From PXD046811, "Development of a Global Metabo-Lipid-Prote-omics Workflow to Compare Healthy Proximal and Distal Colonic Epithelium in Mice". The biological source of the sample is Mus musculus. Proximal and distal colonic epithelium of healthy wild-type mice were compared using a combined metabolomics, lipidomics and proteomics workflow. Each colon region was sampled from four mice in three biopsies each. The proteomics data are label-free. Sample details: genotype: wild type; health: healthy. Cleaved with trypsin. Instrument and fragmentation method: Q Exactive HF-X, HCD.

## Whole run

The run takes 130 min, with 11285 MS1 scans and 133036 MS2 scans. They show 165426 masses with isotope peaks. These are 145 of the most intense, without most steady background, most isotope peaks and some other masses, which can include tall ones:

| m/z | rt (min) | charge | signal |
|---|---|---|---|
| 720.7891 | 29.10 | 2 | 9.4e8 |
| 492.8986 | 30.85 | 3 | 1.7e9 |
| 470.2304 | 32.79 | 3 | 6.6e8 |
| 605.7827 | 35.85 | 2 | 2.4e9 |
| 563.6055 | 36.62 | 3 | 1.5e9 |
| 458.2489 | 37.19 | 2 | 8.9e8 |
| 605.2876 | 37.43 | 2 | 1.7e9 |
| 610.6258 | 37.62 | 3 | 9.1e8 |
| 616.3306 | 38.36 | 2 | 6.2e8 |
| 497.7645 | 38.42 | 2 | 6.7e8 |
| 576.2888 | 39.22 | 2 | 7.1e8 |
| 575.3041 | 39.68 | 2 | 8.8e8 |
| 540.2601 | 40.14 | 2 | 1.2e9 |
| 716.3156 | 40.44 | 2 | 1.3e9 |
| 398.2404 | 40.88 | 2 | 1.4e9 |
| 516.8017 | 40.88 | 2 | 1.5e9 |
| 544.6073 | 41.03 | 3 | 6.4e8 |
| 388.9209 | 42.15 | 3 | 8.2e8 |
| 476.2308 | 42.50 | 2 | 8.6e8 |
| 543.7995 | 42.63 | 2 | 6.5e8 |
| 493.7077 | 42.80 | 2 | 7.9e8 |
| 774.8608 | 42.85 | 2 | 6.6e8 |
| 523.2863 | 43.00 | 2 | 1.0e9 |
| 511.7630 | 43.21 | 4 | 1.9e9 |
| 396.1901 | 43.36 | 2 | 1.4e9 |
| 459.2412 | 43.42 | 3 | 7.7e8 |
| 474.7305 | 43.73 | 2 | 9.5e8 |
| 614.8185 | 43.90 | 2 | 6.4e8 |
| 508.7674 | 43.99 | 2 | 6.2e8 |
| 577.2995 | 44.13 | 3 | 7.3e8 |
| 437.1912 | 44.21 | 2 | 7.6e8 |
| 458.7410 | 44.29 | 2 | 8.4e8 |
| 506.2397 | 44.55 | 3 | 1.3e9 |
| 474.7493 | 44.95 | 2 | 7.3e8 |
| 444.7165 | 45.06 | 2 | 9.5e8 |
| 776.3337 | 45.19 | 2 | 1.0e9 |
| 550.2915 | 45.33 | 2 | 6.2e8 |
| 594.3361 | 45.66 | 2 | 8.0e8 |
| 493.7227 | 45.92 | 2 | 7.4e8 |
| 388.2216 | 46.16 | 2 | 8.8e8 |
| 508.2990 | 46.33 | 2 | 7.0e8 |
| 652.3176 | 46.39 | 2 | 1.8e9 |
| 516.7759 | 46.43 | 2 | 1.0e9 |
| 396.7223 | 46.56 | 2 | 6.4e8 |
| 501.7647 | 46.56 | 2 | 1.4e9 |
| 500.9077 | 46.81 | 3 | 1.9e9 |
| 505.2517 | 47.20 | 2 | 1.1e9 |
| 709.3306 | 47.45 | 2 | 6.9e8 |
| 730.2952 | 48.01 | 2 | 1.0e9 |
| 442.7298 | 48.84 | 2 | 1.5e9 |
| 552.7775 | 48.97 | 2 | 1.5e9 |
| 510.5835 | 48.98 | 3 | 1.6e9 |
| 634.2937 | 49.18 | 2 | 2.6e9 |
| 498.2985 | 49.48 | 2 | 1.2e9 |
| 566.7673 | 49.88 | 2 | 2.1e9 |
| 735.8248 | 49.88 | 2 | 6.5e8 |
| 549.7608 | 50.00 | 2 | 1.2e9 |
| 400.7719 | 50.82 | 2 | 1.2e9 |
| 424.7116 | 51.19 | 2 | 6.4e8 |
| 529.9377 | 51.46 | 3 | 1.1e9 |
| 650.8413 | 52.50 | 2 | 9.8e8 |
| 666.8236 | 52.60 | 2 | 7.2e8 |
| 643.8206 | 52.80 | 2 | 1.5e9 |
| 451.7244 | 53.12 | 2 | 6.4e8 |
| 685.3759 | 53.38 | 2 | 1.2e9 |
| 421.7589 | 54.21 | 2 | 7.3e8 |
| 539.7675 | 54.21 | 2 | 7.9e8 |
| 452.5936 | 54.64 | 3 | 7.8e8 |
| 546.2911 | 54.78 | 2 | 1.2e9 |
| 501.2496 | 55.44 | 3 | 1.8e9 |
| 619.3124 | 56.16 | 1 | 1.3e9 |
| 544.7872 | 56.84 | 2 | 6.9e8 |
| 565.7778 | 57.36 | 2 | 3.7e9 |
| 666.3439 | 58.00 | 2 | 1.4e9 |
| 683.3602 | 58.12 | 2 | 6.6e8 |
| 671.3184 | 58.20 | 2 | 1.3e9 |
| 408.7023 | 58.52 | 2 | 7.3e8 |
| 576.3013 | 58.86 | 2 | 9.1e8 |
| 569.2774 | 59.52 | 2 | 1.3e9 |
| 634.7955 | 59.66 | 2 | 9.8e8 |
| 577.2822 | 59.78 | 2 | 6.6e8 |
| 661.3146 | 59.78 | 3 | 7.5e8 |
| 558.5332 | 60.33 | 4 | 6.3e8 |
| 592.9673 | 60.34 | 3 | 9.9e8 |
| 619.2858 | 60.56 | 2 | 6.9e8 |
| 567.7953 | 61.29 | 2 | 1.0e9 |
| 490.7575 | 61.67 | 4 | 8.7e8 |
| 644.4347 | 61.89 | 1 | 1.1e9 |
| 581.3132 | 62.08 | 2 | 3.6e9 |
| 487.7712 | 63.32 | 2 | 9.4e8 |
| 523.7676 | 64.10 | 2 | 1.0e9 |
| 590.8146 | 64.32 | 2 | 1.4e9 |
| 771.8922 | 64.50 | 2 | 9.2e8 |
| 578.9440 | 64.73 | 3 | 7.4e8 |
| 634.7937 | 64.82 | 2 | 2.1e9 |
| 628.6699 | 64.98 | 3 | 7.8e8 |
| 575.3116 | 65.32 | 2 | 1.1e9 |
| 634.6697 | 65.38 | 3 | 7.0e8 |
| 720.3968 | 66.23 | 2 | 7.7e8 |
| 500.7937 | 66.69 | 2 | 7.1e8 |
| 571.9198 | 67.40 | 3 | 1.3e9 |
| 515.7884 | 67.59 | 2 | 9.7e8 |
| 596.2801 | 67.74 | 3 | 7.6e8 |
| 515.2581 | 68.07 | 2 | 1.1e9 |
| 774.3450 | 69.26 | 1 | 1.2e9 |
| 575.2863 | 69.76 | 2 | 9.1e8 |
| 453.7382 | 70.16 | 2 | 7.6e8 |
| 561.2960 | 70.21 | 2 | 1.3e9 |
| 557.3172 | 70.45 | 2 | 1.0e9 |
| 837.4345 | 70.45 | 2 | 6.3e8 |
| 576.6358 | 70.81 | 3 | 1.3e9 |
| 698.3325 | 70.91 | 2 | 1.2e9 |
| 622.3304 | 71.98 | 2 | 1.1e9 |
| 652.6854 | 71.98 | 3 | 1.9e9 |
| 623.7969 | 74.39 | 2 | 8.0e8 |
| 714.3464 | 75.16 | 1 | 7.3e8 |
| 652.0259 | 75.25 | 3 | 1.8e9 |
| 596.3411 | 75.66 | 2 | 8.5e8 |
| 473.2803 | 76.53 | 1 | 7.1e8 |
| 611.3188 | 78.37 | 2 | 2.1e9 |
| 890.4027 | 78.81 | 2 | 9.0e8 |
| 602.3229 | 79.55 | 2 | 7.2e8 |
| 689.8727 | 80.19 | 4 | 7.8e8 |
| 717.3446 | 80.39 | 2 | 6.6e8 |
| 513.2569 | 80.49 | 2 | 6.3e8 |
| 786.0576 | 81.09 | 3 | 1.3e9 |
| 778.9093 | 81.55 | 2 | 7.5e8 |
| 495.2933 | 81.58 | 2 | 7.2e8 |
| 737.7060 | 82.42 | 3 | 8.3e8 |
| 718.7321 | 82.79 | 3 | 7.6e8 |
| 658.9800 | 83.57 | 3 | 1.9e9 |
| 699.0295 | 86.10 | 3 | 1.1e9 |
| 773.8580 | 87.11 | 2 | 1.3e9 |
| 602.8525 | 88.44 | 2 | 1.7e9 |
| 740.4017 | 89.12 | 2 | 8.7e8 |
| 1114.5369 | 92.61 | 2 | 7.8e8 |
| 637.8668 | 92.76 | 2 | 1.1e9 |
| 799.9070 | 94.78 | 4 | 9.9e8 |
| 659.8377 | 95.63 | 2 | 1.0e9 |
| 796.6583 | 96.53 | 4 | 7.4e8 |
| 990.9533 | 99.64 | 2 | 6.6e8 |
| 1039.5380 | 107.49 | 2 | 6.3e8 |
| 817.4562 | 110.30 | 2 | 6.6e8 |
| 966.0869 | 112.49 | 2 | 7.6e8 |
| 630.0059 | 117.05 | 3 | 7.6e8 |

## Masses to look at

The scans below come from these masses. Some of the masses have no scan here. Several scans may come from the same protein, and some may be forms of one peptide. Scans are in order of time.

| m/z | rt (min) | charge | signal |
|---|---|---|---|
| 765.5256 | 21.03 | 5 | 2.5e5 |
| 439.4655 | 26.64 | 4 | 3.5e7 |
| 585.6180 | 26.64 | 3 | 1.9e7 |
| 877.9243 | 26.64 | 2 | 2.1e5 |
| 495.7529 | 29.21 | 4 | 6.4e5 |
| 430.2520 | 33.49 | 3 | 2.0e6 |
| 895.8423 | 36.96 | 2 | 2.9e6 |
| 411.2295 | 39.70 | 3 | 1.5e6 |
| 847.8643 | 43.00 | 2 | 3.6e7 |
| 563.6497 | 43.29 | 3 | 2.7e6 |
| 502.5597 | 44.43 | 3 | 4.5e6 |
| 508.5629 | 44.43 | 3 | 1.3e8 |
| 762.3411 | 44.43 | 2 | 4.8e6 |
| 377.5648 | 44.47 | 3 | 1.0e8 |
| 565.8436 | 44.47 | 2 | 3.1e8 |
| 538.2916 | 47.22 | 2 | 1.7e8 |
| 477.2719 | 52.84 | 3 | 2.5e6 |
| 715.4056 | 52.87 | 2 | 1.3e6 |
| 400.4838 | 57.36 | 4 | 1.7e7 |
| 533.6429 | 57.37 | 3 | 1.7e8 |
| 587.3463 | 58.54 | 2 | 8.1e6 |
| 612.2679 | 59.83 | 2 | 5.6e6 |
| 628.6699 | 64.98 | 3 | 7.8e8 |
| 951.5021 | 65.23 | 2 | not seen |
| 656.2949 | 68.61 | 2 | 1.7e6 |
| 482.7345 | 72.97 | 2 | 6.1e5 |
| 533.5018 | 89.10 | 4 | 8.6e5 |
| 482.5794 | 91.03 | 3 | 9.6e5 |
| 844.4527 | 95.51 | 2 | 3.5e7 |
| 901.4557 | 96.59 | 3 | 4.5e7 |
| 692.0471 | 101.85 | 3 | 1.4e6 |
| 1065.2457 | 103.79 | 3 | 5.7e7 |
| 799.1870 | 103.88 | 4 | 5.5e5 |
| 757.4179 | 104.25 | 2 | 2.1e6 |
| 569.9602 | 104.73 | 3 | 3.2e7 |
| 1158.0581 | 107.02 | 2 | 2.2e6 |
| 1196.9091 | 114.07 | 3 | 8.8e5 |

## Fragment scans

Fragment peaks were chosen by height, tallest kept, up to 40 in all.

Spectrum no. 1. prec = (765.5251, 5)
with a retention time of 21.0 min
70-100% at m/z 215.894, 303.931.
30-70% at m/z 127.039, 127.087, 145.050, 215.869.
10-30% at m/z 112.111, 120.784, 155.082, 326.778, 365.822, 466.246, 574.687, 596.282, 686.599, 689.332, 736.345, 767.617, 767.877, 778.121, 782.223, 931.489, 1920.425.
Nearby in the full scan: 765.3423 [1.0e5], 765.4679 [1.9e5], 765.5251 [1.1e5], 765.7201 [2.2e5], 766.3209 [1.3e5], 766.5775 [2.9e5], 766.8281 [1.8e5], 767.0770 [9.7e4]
Peaks accounted for: no assignments
Likeliest peptide: none found

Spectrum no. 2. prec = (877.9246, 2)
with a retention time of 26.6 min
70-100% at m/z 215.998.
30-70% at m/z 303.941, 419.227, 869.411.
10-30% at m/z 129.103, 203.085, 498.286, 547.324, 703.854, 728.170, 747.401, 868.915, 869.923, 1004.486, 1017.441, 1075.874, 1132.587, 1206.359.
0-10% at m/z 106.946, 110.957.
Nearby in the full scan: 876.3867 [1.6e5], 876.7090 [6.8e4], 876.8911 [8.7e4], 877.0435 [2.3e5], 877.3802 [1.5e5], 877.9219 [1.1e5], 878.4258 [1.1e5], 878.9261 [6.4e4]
Peaks accounted for: y1-H2O = 129.10 | b2 = 203.09 | y4 = 419.23 | y5 = 547.32 | y12-NH3 2+ = 703.85 | y7 = 747.40 | precursor-H2O 2+ = 868.92 | precursor-NH3 2+ = 869.41 | y9 = 1004.49 | y10 = 1132.59
Likeliest peptide: MAEQYKEQAEKGNTK, probable, 90%
Protein: Myosin-11 (Myh11, O08638)

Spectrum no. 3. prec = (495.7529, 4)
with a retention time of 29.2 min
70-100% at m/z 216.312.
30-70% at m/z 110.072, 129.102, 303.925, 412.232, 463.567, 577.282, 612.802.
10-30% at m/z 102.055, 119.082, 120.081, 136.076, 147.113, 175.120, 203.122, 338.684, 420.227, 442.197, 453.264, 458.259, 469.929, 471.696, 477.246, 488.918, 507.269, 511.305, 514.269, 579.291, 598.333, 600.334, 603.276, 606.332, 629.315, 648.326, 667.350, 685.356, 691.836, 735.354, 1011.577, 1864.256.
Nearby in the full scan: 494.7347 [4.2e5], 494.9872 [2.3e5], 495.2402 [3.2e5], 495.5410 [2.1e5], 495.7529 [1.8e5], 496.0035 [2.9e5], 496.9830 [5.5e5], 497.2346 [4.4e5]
Peaks accounted for: Imm-E = 102.06 | Imm-H = 110.07 | y1-H2O = 129.10 | y1 = 147.11 | b4 = 412.23 | y8 2+ = 477.25 | b5 = 511.31 | b11 2+ = 514.27 | y10 2+ = 577.28 | b6 = 598.33 | y11 2+ = 612.80 | y12 2+ = 648.33 | b7-H2O = 667.35 | b7 = 685.36 | y13 2+ = 691.84 | y14 2+ = 735.35
Likeliest peptide: RPASVSSAAAEHEAREPSK, probable, 90%
Protein: Interferon regulatory factor 2-binding protein 2 (Irf2bp2, E9Q1P8)

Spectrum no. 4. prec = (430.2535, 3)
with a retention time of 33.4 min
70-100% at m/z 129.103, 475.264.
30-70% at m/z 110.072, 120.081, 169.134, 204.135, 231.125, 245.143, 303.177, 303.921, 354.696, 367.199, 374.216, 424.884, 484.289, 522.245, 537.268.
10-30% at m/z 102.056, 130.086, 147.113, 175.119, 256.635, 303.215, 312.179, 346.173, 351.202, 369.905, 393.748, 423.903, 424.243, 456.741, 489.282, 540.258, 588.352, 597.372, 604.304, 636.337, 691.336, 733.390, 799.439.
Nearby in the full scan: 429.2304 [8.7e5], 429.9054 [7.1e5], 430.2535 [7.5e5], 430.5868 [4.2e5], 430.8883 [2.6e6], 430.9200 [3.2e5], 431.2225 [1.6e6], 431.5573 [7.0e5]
Peaks accounted for: Imm-E = 102.06 | Imm-F = 120.08 | y1 = 175.12 | y3 = 303.18 | b6 2+ = 351.20 | y4 = 374.22 | precursor-H2O 3+ = 424.24 | y5 = 475.26 | y6 = 588.35
Likeliest peptide: FKKEPALTAAGR, probable, 90%
Protein: Interferon regulatory factor 2-binding protein 2 (Irf2bp2, E9Q1P8)

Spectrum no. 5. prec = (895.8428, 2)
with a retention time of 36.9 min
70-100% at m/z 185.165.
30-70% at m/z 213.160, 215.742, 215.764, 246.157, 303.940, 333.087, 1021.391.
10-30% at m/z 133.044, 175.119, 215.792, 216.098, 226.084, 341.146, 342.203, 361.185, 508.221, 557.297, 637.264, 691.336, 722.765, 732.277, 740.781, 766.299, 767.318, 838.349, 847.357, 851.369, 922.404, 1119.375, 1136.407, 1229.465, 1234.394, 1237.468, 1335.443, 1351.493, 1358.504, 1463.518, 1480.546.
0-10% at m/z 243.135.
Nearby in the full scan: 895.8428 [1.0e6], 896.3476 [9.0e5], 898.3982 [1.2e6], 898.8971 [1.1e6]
Peaks accounted for: y1 = 175.12 | a2 = 185.17 | b2 = 213.16 | int(NT) = 216.10 | int(IE) = 243.14 | y2 = 246.16 | b3 = 342.20 | y3 = 361.19 | y4 = 508.22 | b5 = 557.30 | y5 = 637.26 | y13-H3PO4 2+ = 740.78 | y6 = 766.30 | y9-H3PO4 = 1021.39 | y9 = 1119.38 | b10-H2O = 1136.41 | y10 = 1234.39 | y11-H3PO4 = 1237.47 | y11 = 1335.44 | y12-H3PO4 = 1351.49 | y13-H3PO4 = 1480.55
Likeliest peptide: VIENTDGS(ph)EEEM(ox)DAR, secure, 98%
Protein: Myosin-11 (Myh11, O08638)

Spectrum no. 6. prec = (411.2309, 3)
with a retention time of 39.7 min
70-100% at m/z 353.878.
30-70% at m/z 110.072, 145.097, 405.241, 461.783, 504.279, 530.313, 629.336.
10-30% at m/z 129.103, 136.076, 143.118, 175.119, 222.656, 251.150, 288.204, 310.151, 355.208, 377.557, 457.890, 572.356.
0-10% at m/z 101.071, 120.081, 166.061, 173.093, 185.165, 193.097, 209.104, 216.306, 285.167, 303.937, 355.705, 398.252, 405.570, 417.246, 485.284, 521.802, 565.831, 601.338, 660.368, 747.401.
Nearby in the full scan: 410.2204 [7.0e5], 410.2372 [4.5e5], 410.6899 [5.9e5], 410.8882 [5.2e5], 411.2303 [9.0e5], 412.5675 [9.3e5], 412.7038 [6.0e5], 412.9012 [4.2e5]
Peaks accounted for: Imm-Q = 101.07 | y1 = 175.12 | b2 = 285.17 | y2 = 288.20 | b7-H2O 2+ = 355.71 | b3 = 398.25 | y3 = 417.25 | b4 = 485.28 | y4 = 504.28 | b6 = 629.34 | y6 = 660.37 | y7 = 747.40
Likeliest peptide: RQLSSGVSEIR, secure, 99%
Protein: Heat shock protein beta-1 (Hspb1, P14602)

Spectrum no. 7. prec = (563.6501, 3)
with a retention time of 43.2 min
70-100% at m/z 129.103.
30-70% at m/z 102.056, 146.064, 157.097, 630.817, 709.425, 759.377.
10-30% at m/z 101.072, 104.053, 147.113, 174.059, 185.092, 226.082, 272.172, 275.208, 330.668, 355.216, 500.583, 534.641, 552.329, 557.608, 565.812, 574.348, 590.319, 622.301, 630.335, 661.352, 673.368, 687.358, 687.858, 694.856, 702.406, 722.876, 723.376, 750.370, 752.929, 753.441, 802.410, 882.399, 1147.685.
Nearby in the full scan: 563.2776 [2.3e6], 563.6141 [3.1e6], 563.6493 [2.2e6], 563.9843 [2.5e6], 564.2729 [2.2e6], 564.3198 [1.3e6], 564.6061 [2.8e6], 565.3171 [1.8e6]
Peaks accounted for: Imm-Q = 101.07 | y1-H2O = 129.10 | y1 = 147.11 | a2 = 157.10 | b2 = 185.09 | y7 2+ = 355.22 | y17 3+ = 534.64 | y12 2+ = 574.35 | y15 2+ = 702.41 | y7 = 709.43 | y16 2+ = 752.93 | y12 = 1147.69
Likeliest peptide: SPTGAQPAAAKPPPLSAK, probable, 90%
Protein: Interferon regulatory factor 2-binding protein 2 (Irf2bp2, E9Q1P8)

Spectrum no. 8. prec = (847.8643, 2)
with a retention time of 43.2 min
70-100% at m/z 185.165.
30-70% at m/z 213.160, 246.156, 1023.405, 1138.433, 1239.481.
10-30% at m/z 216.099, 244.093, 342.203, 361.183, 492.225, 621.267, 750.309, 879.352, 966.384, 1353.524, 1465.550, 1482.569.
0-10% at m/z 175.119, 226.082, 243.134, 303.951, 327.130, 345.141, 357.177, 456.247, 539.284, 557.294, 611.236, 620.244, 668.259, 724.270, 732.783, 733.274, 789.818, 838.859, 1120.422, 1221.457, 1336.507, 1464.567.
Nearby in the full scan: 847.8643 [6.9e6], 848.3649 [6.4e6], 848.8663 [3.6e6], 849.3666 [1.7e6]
Relative to scan 5, this peptide measures about 95.96 Da lighter. Recurring here: that scan's b2, b3, b5, y1, y2 and y3. Moved by the same mass: that scan's y9 to 1023.41, y10 to 1138.43, y11 to 1239.48.
Peaks accounted for: y1 = 175.12 | a2 = 185.17 | b2 = 213.16 | int(NT) = 216.10 | int(EN-H2O) = 226.08 | int(IE) = 243.13 | int(EN) = 244.09 | y2 = 246.16 | int(ENT-H2O) = 327.13 | b3 = 342.20 | int(ENT) = 345.14 | int(IEN) = 357.18 | y3 = 361.18 | b4 = 456.25 | y4 = 492.23 | b5-H2O = 539.28 | b5 = 557.29 | y11-H2O 2+ = 611.24 | y11 2+ = 620.24 | y5 = 621.27 | y12-H2O 2+ = 668.26 | y13-H2O 2+ = 732.78 | y6 = 750.31 | y14-NH3 2+ = 789.82 | precursor-H2O 2+ = 838.86 | y7 = 879.35 | y8 = 966.38 | y9 = 1023.41 | y10-H2O = 1120.42 | y10 = 1138.43 | y11 = 1239.48 | y12-NH3 = 1336.51 | y12 = 1353.52 | y13-H2O = 1464.57 | y13-NH3 = 1465.55 | y13 = 1482.57
Likeliest peptide: VIENTDGSEEEMDAR, secure, 99%
Protein: Myosin-11 (Myh11, O08638)

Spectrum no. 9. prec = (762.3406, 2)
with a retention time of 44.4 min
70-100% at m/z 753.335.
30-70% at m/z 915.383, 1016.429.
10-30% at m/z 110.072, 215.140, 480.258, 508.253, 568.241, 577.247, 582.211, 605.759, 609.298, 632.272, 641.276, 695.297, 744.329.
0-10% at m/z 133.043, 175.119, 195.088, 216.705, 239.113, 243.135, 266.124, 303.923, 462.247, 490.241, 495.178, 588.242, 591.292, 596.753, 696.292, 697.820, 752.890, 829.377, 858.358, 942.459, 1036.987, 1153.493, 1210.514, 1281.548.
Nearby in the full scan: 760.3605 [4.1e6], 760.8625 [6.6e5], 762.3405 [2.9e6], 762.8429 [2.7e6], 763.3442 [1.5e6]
Peaks accounted for: Imm-H = 110.07 | Imm-C(cam) = 133.04 | y1 = 175.12 | int(GH) = 195.09 | a2 = 215.14 | int(HT) = 239.11 | b2 = 243.14 | int(AGH) = 266.12 | a5 = 480.26 | b5-H2O = 490.24 | y3 = 495.18 | b5 = 508.25 | y9-H2O 2+ = 568.24 | y9 2+ = 577.25 | y4 = 582.21 | b6-H2O = 591.29 | y10-H2O 2+ = 596.75 | y10 2+ = 605.76 | b6 = 609.30 | y11-H2O 2+ = 632.27 | y11 2+ = 641.28 | y5 = 695.30 | y12 2+ = 697.82 | precursor-H2O 2+ = 753.34 | b8 = 829.38 | y6 = 858.36 | y7 = 915.38 | b9 = 942.46 | y8 = 1016.43 | y9 = 1153.49 | y10 = 1210.51 | y11 = 1281.55
Likeliest peptide: ELAGHTGYLSC(cam)C(cam)R, secure, 99%
Protein: Guanine nucleotide-binding protein G(I)/G(S)/G(T) subunit beta-1 (Gnb1, P62874)

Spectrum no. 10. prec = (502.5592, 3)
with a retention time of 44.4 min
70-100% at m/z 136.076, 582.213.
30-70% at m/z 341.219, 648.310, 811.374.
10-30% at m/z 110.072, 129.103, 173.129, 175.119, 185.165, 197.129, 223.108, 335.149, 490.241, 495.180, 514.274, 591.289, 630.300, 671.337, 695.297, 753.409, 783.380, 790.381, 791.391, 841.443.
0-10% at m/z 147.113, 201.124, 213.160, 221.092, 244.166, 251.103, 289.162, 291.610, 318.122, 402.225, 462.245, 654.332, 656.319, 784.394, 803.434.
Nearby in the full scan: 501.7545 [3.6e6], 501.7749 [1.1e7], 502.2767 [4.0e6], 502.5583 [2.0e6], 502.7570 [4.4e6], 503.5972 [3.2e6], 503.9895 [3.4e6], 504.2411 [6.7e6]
Peaks accounted for: Imm-H = 110.07 | Imm-Y = 136.08 | int(LS-CO) = 173.13 | y1 = 175.12 | int(LS) = 201.12 | int(GY) = 221.09 | y4 2+ = 291.61 | y2-NH3 = 318.12 | y2 = 335.15 | b5-H2O = 490.24 | y3 = 495.18 | y4 = 582.21 | b6 = 591.29 | b7-H2O = 630.30 | b7 = 648.31 | y5 = 695.30 | a8 = 783.38 | b8 = 811.37
Likeliest peptide: ELAGHT(-h2o)GYLSC(cam)C(cam)R, uncertain, 50%; E(-h2o)LAGHTGYLSC(cam)C(cam)R, outside chance, 35%
The peaks do not settle the modification site.
Protein: Guanine nucleotide-binding protein G(I)/G(S)/G(T) subunit beta-1 (Gnb1, P62874)

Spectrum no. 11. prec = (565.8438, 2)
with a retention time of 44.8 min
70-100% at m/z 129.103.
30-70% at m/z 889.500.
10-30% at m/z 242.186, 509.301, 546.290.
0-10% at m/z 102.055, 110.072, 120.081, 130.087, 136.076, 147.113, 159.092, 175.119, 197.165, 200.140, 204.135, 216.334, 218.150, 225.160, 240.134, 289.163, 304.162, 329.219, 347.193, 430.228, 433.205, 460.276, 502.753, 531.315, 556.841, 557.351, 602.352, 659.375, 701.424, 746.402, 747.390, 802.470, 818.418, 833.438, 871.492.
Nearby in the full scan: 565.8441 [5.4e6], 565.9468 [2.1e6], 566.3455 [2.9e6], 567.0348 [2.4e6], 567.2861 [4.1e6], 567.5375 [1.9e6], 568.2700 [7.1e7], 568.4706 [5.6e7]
Peaks accounted for: Imm-E = 102.06 | y1-H2O = 129.10 | y1-NH3 = 130.09 | y1 = 147.11 | y2-H2O = 200.14 | y2 = 218.15 | b2-NH3 = 225.16 | b2 = 242.19 | b3 = 329.22 | y3 = 347.19 | y4 = 460.28 | y10 2+ = 509.30 | y5 = 531.32 | precursor-H2O 2+ = 556.84 | y6 = 602.35 | y7 = 701.42 | y8 = 802.47 | y9-H2O = 871.49 | y9 = 889.50
Likeliest peptide: LKSTVAALEAK, secure, 99%
Protein: Myosin-11 (Myh11, O08638)

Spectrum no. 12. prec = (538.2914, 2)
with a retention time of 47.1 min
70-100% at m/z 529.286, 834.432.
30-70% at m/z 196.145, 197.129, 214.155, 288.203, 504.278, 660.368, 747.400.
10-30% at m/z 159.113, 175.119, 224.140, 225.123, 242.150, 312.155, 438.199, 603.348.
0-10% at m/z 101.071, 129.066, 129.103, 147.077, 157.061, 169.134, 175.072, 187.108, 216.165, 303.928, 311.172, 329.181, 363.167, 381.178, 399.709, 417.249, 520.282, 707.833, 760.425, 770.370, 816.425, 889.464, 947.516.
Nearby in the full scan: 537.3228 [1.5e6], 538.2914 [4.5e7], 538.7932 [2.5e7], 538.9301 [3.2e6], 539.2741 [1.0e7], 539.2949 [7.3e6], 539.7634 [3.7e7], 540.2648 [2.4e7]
Compared with scan 6, this peptide measures about 156.10 Da lighter. The peaks in common include scan 6's y1, y2, y3, y4, y6 and y7. Shifted by that mass: that scan's b3 to 242.15 (b2 here), b4 to 329.18 (b3 here).
Peaks accounted for: a1 = 101.07 | int(SS-CO) = 147.08 | int(SS-H2O) = 157.06 | int(VS-CO) = 159.11 | int(SS) = 175.07 | y1 = 175.12 | int(VS) = 187.11 | a2 = 214.16 | b2-H2O = 224.14 | b2-NH3 = 225.12 | b2 = 242.15 | y2 = 288.20 | b3-H2O = 311.17 | b3-NH3 = 312.16 | b3 = 329.18 | y3 = 417.25 | y4 = 504.28 | precursor-H2O 2+ = 529.29 | y5 = 603.35 | y6 = 660.37 | y7 = 747.40 | b8-H2O = 770.37 | y8-H2O = 816.43 | y8 = 834.43 | y9 = 947.52
Likeliest peptide: QLSSGVSEIR, secure, 99%
Protein: Heat shock protein beta-1 (Hspb1, P14602)

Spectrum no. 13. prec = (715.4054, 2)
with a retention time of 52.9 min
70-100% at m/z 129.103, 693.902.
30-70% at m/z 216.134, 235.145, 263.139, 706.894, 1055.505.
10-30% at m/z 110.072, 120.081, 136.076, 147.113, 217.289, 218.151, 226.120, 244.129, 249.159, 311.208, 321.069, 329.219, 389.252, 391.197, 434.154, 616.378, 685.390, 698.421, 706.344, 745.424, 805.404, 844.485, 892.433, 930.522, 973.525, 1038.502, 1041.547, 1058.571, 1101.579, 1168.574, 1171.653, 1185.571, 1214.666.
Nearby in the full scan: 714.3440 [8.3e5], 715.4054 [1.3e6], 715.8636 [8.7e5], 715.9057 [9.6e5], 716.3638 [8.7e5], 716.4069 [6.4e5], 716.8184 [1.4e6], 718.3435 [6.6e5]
Peaks accounted for: y1-H2O = 129.10 | y1 = 147.11 | b2 = 216.13 | y2 = 218.15 | b3-H2O = 311.21 | b3 = 329.22 | y3 = 389.25 | y6 = 616.38 | b6 = 685.39 | precursor-NH3 2+ = 706.89 | y7 = 745.42 | y8 = 844.49 | y9 = 973.53 | b10 = 1041.55 | y10 = 1101.58 | y11 = 1214.67
Likeliest peptide: SKLQEVEGAVK(carb)AK, probable, 90%
Protein: Myosin-11 (Myh11, O08638)

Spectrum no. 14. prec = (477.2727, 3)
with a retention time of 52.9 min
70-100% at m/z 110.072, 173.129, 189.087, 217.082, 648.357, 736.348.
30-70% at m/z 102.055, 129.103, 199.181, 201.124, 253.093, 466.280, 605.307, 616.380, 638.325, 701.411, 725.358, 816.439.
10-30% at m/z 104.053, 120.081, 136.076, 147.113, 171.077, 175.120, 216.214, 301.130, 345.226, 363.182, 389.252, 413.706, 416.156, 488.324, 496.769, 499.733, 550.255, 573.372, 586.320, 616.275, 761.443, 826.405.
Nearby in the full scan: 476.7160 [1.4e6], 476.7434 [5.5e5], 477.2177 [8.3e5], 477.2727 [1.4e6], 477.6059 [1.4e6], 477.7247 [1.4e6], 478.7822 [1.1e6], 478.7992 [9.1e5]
Peaks accounted for: Imm-E = 102.06 | y1-H2O = 129.10 | y1 = 147.11 | y2-NH3 = 201.12 | y3 = 389.25 | y4 = 488.32 | b5 = 586.32 | y6 = 616.38
Likeliest peptide: SKLQEVEGAVK(carb)AK, uncertain, 40%
Protein: Myosin-11 (Myh11, O08638), if the peptide is right

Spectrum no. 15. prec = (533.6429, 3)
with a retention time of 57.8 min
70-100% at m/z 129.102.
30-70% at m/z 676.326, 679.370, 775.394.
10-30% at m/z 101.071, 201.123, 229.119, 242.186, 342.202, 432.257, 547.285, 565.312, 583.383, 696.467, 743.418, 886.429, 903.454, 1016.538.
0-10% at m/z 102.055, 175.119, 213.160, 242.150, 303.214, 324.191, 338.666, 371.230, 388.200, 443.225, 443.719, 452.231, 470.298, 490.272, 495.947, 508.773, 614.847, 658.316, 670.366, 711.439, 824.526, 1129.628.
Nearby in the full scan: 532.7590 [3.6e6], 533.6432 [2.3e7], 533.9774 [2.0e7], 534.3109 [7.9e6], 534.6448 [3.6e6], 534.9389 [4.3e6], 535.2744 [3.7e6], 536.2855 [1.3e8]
Peaks accounted for: Imm-Q = 101.07 | Imm-E = 102.06 | y1-H2O = 129.10 | int(EV-CO) = 201.12 | int(VL) = 213.16 | int(EV) = 229.12 | int(LQ) = 242.15 | b2 = 242.19 | y2 = 303.21 | int(EVL-H2O) = 324.19 | y5 2+ = 338.67 | int(EVL) = 342.20 | b3 = 371.23 | y6 2+ = 388.20 | y3 = 432.26 | y7-H2O 2+ = 443.23 | y7-NH3 2+ = 443.72 | y7 2+ = 452.23 | b4 = 470.30 | y12 3+ = 495.95 | y8 2+ = 508.77 | y4 = 547.29 | y9 2+ = 565.31 | b5 = 583.38 | y10 2+ = 614.85 | y5-H2O = 658.32 | y11-H2O 2+ = 670.37 | y5 = 676.33 | y11 2+ = 679.37 | b6 = 696.47 | y12 2+ = 743.42 | y6 = 775.39 | b7 = 824.53 | y7-NH3 = 886.43 | y7 = 903.45 | y8 = 1016.54 | y9 = 1129.63
Likeliest peptide: LKEVLLQVEDERK, secure, 99%
Protein: Myosin-11 (Myh11, O08638)

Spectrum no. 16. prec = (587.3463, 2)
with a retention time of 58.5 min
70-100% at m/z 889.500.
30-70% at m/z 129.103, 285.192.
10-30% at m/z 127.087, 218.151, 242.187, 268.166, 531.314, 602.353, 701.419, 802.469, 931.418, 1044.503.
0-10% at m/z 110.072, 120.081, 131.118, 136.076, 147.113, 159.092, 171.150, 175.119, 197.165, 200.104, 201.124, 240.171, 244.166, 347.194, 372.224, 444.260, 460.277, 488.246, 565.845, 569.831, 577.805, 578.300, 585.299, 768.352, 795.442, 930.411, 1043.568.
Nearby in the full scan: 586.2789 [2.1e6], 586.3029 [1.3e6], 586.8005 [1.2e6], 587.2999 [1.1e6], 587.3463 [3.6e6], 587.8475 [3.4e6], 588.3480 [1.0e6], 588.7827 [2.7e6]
Against scan 11, the neutral mass is about 43.01 Da heavier. Shared peaks include that scan's y2, y3, y4, y5, y6, y7, y8 and y9. Moved by the same mass: scan 11's b2 to 285.19, b3 to 372.22.
Peaks accounted for: y1-H2O = 129.10 | y1 = 147.11 | y2-NH3 = 201.12 | y2 = 218.15 | b2-NH3 = 268.17 | b2 = 285.19 | y3 = 347.19 | b3 = 372.22 | y4 = 460.28 | y5 = 531.31 | y6 = 602.35 | y7 = 701.42 | y8 = 802.47 | y9 = 889.50 | y10-NH3 = 1043.57
Likeliest peptide: LK(carb)STVAALEAK, favoured, 80%; (carb)-LKSTVAALEAK, outside chance, 10%
The peaks do not settle the modification site.
Protein: Myosin-11 (Myh11, O08638)

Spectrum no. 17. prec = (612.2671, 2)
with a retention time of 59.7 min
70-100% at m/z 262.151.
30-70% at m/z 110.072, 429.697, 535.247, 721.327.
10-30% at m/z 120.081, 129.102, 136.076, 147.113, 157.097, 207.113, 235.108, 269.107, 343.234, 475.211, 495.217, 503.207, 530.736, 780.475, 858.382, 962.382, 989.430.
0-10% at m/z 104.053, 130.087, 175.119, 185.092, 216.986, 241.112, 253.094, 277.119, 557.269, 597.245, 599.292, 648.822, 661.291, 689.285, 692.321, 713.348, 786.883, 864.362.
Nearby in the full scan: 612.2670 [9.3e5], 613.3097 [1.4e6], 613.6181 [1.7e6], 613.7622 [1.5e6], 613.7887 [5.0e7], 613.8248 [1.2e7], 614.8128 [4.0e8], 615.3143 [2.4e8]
Peaks accounted for: Imm-M = 104.05 | Imm-H = 110.07 | Imm-Y = 136.08 | y1 = 175.12 | a2 = 207.11 | b2 = 235.11 | int(MH-CO) = 241.11 | y2 = 262.15 | int(MH) = 269.11 | y7 2+ = 429.70 | a4 = 475.21 | y8 2+ = 495.22 | b4 = 503.21 | y9 2+ = 530.74 | y5 = 535.25 | a5 = 661.29 | b5 = 689.29 | y6 = 721.33 | y7 = 858.38 | b8 = 962.38 | y8 = 989.43
Likeliest peptide: YAMHWGTDSR, secure, 99%
Protein: Guanine nucleotide-binding protein G(I)/G(S)/G(T) subunit beta-1 (Gnb1, P62874) (or a close relative)

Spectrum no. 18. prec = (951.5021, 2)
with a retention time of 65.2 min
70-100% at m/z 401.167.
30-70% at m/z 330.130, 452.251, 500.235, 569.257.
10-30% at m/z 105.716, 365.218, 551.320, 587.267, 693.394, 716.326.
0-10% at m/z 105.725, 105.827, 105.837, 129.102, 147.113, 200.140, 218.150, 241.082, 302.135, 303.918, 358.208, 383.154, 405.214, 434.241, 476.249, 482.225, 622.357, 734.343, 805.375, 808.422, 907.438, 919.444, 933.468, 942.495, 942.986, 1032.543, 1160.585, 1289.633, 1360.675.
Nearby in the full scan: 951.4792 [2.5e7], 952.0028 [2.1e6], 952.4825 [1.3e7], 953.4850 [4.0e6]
Peaks accounted for: b2 = 200.14 | y3 = 405.21 | y4 = 476.25 | y8 = 919.44 | precursor-H2O 2+ = 942.50 | precursor-NH3 2+ = 942.99 | y9 = 1032.54 | y10 = 1160.59 | y11 = 1289.63 | y12 = 1360.68
Likeliest peptide: KATLQAEQLSNELATER, probable, 90%
Protein: Myosin-11 (Myh11, O08638)

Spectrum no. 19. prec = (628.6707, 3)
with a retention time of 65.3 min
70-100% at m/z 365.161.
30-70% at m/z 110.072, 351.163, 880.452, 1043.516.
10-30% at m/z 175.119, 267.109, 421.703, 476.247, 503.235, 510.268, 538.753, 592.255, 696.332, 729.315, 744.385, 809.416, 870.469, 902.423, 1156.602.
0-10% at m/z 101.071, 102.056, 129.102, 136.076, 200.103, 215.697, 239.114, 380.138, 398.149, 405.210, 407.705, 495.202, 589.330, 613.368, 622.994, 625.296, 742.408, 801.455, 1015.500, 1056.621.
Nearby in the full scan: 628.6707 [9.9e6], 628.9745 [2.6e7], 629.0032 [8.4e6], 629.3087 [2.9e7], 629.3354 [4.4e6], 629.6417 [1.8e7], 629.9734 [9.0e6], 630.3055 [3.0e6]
Peaks accounted for: Imm-Q = 101.07 | Imm-E = 102.06 | y1 = 175.12 | y3 = 405.21 | y7 2+ = 407.71 | y4 = 476.25 | y5 = 589.33 | b6 = 613.37 | precursor-NH3 3+ = 622.99 | b7 = 742.41 | b8 = 870.47
Likeliest peptide: KATLQAEQLSNE(-h2o)LATER, outside chance, 20%; KATLQAEQLS(-h2o)NELATER, outside chance, 15%
The peaks do not settle the modification site.
Protein: Myosin-11 (Myh11, O08638), if the peptide is right

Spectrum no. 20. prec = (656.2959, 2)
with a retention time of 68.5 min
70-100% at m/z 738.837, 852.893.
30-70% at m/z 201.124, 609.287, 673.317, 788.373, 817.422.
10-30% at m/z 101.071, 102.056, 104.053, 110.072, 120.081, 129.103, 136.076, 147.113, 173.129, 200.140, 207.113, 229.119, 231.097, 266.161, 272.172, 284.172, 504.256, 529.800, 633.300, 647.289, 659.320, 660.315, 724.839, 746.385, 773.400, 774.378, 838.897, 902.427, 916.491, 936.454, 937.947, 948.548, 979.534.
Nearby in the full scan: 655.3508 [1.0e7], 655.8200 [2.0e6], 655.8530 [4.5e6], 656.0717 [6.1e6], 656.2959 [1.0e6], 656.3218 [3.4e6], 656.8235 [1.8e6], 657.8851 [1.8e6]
Peaks accounted for: a1 = 101.07 | Imm-Y = 136.08 | y2 = 272.17 | precursor-H2O 2+ = 647.29 | y5 = 660.32 | y6 = 773.40 | y7 = 936.45
Likeliest peptide: QSC(cam)YLC(cam)DLPR, probable, 90%
Protein: Interferon regulatory factor 2-binding protein 2 (Irf2bp2, E9Q1P8) (or a close relative)

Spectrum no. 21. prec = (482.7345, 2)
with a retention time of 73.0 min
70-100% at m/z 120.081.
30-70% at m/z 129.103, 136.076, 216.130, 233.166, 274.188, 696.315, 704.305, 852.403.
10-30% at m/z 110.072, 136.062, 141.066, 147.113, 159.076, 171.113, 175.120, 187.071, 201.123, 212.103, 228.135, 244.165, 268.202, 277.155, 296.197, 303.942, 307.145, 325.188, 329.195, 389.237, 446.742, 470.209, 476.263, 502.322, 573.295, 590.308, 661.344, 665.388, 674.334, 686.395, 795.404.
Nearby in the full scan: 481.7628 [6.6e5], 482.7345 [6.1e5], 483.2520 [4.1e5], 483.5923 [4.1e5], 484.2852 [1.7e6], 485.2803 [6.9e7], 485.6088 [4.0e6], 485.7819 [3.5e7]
Peaks accounted for: Imm-F = 120.08 | y1-H2O = 129.10 | Imm-Y = 136.08 | y1 = 147.11 | a2 = 233.17 | y2 = 307.15 | y3 = 470.21 | y5 = 704.31
Likeliest peptide: FLSFYC(cam)K, probable, 95%
Protein: 1-aminocyclopropane-1-carboxylate synthase-like protein 1 (Accs, A2AIG8)
Probable co-eluting peptide: SKLESELANFGPR, 3+, precursor 483.26. Ions: y1 = 175.12 | y3 = 329.20 | y4 = 476.26 | y5 = 590.31 | y6 = 661.34 | b6 = 674.33

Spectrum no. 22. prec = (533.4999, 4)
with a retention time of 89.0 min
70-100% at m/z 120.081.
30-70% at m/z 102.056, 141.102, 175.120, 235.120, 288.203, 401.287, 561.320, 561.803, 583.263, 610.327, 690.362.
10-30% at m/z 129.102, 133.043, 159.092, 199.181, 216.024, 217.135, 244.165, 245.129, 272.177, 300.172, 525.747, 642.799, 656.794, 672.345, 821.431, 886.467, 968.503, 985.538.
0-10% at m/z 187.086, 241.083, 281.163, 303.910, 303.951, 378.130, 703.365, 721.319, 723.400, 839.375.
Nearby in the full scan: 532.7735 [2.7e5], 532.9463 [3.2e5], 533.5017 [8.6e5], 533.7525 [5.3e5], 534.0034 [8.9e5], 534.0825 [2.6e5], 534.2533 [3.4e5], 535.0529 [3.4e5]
Peaks accounted for: Imm-E = 102.06 | Imm-F = 120.08 | Imm-C(cam) = 133.04 | y1 = 175.12 | y4 2+ = 281.16 | y2 = 288.20 | int(FDD) = 378.13 | y3 = 401.29 | b8 2+ = 525.75 | y4 = 561.32 | b9 2+ = 583.26 | b10 2+ = 656.79 | y5-H2O = 672.35 | y5 = 690.36 | b11 2+ = 721.32
Likeliest peptide: KEC(cam)KIEFDDFEEC(cam)LLR, secure, 99%
Protein: NADH dehydrogenase [ubiquinone] iron-sulfur protein 5 (Ndufs5, Q99LY9)

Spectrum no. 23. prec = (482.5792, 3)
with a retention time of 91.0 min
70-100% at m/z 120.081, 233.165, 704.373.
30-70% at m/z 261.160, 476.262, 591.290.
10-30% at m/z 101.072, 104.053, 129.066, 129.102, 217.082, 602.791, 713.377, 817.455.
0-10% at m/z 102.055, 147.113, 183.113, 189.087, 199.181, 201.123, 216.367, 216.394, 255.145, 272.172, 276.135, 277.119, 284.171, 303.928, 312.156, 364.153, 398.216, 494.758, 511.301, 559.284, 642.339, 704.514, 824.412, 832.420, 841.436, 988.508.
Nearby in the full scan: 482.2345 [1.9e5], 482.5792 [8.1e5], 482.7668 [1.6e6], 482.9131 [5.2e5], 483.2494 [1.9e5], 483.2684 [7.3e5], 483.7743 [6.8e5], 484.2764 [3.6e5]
Peaks accounted for: a2 = 101.07 | Imm-E = 102.06 | Imm-M = 104.05 | Imm-F = 120.08 | b2 = 129.07 | y1-H2O = 129.10 | y1 = 147.11 | y2 = 284.17 | int(SEF) = 364.15 | y3 = 398.22 | y8 2+ = 494.76 | y4 = 511.30 | y9 2+ = 559.28 | y10 2+ = 602.79 | y5 = 642.34 | y6 = 713.38 | y7-NH3 = 824.41 | y7 = 841.44 | y8 = 988.51
Likeliest peptide: GALSEFQAMLNHK, secure, 99%
Protein: TRPM8 channel-associated factor 2 (Tcaf2, Q921K8)

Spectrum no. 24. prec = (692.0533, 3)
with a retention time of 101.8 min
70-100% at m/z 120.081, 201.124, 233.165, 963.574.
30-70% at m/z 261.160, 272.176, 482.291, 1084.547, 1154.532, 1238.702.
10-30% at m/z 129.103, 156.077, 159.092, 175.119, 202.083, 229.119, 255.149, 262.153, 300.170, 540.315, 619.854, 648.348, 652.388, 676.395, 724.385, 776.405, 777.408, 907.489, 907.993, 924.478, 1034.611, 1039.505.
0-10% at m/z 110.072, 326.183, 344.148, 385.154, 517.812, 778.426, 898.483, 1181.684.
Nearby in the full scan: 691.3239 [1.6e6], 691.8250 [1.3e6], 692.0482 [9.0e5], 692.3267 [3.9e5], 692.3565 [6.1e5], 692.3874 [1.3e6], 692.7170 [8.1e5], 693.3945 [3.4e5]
Peaks accounted for: Imm-H = 110.07 | Imm-F = 120.08 | y1 = 175.12 | int(NS) = 202.08 | a2 = 233.17 | b2 = 261.16 | y8 2+ = 482.29 | y9 2+ = 517.81 | y11 2+ = 619.85 | y5 = 652.39 | y12 2+ = 676.40 | y17-H2O 2+ = 898.48 | y17 2+ = 907.49 | y17 2+ iso1 = 907.99 | y8 = 963.57 | y9 = 1034.61 | y10 = 1181.68 | y11 = 1238.70
Likeliest peptide: FLNSGGFIGFAPTIHQIVR, probable, 90%
Protein: Multifunctional procollagen lysine hydroxylase and glycosyltransferase LH3 (Plod3, Q9R0E1)

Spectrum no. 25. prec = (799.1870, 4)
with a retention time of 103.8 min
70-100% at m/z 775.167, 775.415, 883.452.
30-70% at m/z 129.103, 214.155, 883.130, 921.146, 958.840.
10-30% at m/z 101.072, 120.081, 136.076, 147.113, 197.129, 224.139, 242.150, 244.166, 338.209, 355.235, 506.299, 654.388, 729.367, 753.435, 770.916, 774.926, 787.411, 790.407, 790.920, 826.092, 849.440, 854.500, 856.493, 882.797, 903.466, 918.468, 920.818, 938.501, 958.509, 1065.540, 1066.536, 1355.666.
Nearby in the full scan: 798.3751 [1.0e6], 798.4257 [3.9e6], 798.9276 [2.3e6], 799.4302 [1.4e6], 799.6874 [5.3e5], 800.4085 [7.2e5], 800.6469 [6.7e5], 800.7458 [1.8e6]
Peaks accounted for: y1-H2O = 129.10 | Imm-Y = 136.08 | y1 = 147.11 | y2 = 244.17 | b4 = 506.30 | y6 = 654.39 | y8 = 854.50 | b8 = 856.49
Likeliest peptide: KYTLPPGVDPTLVSSSLSPEGTLTVEAPLPK, uncertain, 60%
Protein: Heat shock protein beta-1 (Hspb1, P14602), if the peptide is right

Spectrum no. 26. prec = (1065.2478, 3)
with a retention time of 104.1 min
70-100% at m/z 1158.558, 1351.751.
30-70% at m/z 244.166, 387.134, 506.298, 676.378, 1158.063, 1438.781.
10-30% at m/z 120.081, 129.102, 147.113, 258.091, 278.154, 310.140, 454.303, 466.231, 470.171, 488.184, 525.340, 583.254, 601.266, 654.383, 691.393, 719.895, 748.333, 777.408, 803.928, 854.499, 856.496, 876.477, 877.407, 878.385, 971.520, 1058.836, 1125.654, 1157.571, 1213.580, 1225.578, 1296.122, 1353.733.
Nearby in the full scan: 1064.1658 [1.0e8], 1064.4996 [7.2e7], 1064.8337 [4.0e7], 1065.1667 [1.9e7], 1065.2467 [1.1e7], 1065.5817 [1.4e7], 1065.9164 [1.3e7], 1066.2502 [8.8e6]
Peaks accounted for: y1-H2O = 129.10 | y1 = 147.11 | y2 = 244.17 | y4 = 454.30 | int(PPGVD) = 466.23 | b4 = 506.30 | y5 = 525.34 | y6 = 654.38 | y13 2+ = 676.38 | b13 2+ = 691.39 | y14 2+ = 719.90 | y8 = 854.50 | b8 = 856.50 | b9 = 971.52 | y11 = 1125.65 | y13 = 1351.75 | y14 = 1438.78
Likeliest peptide: KYTLPPGVDPTLVSSSLSPEGTLTVEAPLPK, probable, 90%
Protein: Heat shock protein beta-1 (Hspb1, P14602)

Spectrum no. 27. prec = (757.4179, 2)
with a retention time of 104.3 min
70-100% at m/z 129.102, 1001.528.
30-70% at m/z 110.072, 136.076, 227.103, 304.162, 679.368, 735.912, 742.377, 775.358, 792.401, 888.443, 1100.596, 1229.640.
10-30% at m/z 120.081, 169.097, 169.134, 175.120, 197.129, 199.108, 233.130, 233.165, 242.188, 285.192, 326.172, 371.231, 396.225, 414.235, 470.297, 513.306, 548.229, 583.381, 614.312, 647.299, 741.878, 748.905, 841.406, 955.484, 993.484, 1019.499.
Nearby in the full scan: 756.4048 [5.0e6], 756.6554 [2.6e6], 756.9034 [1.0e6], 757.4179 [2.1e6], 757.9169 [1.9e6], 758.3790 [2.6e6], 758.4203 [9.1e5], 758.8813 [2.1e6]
Peaks accounted for: a1 = 129.10 | y1 = 175.12 | b2 = 285.19 | y2 = 304.16 | b3-H2O = 396.23 | b3 = 414.24 | int(KEVL) = 470.30 | b4 = 513.31 | y4 = 548.23 | y5 = 647.30 | y11 2+ = 679.37 | precursor-NH3 2+ = 748.91 | y6 = 775.36 | y7 = 888.44 | y8 = 1001.53 | y9 = 1100.60 | y10 = 1229.64
Likeliest peptide: (carb)-LKEVLLQVEDER, favoured, 75%; LK(carb)EVLLQVEDER, outside chance, 10%
The peaks do not settle the modification site.
Protein: Myosin-11 (Myh11, O08638)

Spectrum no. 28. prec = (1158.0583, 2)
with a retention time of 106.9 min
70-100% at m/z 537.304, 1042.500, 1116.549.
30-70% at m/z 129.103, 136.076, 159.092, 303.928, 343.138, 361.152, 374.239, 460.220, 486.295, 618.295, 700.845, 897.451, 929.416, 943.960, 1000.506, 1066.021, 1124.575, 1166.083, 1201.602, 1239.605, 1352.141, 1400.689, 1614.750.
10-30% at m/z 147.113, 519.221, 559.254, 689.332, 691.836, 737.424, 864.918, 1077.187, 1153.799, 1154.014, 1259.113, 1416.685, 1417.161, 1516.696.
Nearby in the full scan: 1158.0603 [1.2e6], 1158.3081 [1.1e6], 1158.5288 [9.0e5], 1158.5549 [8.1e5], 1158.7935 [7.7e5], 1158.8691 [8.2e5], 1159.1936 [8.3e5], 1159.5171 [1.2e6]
Peaks accounted for: y1-H2O = 129.10 | Imm-Y = 136.08 | y1 = 147.11 | int(IC(cam)S) = 361.15 | y3 = 374.24 | b5 = 519.22 | y4 = 537.30 | b6 = 618.30 | b7 = 689.33 | y6 = 737.42 | y7 = 897.45 | y9 = 1124.58 | y10 = 1239.61
Likeliest peptide: PSGNYVAC(cam)GGLDNIC(cam)SIYNLK, probable, 90%
Protein: Guanine nucleotide-binding protein G(I)/G(S)/G(T) subunit beta-1 (Gnb1, P62874) (or a close relative)

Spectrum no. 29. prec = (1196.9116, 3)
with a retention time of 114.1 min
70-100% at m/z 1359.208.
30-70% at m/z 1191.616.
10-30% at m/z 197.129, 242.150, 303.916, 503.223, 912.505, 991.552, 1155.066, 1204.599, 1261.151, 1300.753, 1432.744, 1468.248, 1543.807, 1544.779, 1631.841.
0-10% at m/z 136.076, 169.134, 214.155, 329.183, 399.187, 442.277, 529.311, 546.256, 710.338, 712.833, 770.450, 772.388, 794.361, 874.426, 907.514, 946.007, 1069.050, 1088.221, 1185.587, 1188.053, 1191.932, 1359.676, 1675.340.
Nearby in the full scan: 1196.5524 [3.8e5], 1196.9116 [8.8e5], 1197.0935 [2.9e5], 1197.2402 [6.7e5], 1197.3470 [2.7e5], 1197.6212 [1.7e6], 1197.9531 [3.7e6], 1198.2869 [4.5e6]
Peaks accounted for: Imm-Y = 136.08 | b5 = 503.22 | b14 2+ = 712.83 | y12 2+ = 772.39 | b15 2+ = 794.36 | y7 = 912.51 | y9 = 1204.60 | y12 = 1543.81
Likeliest peptide: SRGSDPPAADVEIEYVTEEPEIYEPNFIFFK, uncertain, 60%
Protein: Splicing factor 3B subunit 2 (Sf3b2, Q3UJB0), if the peptide is right
Probable co-eluting peptide: QLSPTEAFPVLVGDMDNSGSLNAQVIHQLSPGLR, 3+, precursor 1197.62. Ions: b2 = 242.15 | b3 = 329.18 | y4 = 442.28 | y5 = 529.31 | y7 = 770.45 | b8 = 874.43

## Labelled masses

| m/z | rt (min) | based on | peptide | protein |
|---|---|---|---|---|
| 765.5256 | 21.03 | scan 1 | no label | - |
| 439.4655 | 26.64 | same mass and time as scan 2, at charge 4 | MAEQYKEQAEKGNTK | Myh11 |
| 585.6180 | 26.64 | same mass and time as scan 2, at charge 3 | MAEQYKEQAEKGNTK | Myh11 |
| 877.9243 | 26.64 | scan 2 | MAEQYKEQAEKGNTK | Myh11 |
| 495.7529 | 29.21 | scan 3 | RPASVSSAAAEHEAREPSK | Irf2bp2 |
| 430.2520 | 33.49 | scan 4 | FKKEPALTAAGR | Irf2bp2 |
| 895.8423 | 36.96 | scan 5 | VIENTDGS(ph)EEEM(ox)DAR | Myh11 |
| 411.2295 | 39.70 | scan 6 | RQLSSGVSEIR | Hspb1 |
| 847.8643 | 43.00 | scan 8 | VIENTDGSEEEMDAR | Myh11 |
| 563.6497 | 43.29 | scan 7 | SPTGAQPAAAKPPPLSAK | Irf2bp2 |
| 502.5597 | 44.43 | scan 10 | ELAGHT(-h2o)GYLSC(cam)C(cam)R (site uncertain) | Gnb1 |
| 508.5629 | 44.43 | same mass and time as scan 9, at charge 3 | ELAGHTGYLSC(cam)C(cam)R | Gnb1 |
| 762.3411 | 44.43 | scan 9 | ELAGHTGYLSC(cam)C(cam)R | Gnb1 |
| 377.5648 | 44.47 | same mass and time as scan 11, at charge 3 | LKSTVAALEAK | Myh11 |
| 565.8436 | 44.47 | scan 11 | LKSTVAALEAK | Myh11 |
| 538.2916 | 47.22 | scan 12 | QLSSGVSEIR | Hspb1 |
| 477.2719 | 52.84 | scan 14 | SKLQEVEGAVK(carb)AK (only a guess) | Myh11, if the peptide is right |
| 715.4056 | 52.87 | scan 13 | SKLQEVEGAVK(carb)AK | Myh11 |
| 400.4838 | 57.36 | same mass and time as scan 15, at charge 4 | LKEVLLQVEDERK | Myh11 |
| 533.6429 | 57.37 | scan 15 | LKEVLLQVEDERK | Myh11 |
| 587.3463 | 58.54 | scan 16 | LK(carb)STVAALEAK (site uncertain) | Myh11 |
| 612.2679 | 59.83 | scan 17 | YAMHWGTDSR | Gnb1 (or a close relative) |
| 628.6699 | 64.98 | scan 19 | KATLQAEQLSNE(-h2o)LATER (only a guess) | Myh11, if the peptide is right |
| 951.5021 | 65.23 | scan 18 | KATLQAEQLSNELATER | Myh11 |
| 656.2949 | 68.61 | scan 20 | QSC(cam)YLC(cam)DLPR | Irf2bp2 (or a close relative) |
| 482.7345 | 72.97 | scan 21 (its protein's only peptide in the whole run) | FLSFYC(cam)K | Accs (rests on one peptide) |
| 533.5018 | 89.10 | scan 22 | KEC(cam)KIEFDDFEEC(cam)LLR | Ndufs5 |
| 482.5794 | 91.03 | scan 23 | GALSEFQAMLNHK | Tcaf2 |
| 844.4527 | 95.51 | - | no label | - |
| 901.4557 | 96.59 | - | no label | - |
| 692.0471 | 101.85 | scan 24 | FLNSGGFIGFAPTIHQIVR | Plod3 |
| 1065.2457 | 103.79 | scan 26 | KYTLPPGVDPTLVSSSLSPEGTLTVEAPLPK | Hspb1 |
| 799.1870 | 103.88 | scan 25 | KYTLPPGVDPTLVSSSLSPEGTLTVEAPLPK (uncertain) | Hspb1, if the peptide is right |
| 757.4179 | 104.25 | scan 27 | (carb)-LKEVLLQVEDER (site uncertain) | Myh11 |
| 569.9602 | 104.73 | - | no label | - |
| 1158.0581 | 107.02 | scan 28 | PSGNYVAC(cam)GGLDNIC(cam)SIYNLK | Gnb1 (or a close relative) |
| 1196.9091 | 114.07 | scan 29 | SRGSDPPAADVEIEYVTEEPEIYEPNFIFFK (uncertain) | Sf3b2, if the peptide is right |

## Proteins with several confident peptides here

- Scans 2, 5, 8, 11, 13, 15, 16, 18 and 27: 7 peptides of Myosin-11 (Myh11, O08638). These scans cover residues 1761-1777, 1799-1822, 1851-1878 and 1947-1961 of its 1972 residues. Scans 14 and 19 may belong here too.
- Scans 3, 4, 7 and 20: 4 peptides of Interferon regulatory factor 2-binding protein 2 (Irf2bp2, E9Q1P8). These scans cover residues 14-23, 71-88, 223-241 and 307-318 of its 570 residues. 1 of the peptides could also come from a close relative.
- Scans 6, 12 and 26: 3 peptides of Heat shock protein beta-1 (Hspb1, P14602). These scans cover residues 83-93 and 145-175 of its 209 residues. Scan 25 may belong here too.
- Scans 9, 10, 17 and 28: 3 peptides of Guanine nucleotide-binding protein G(I)/G(S)/G(T) subunit beta-1 (Gnb1, P62874). These scans cover residues 59-68, 107-127 and 138-150 of its 340 residues. 2 of the peptides could also come from a close relative.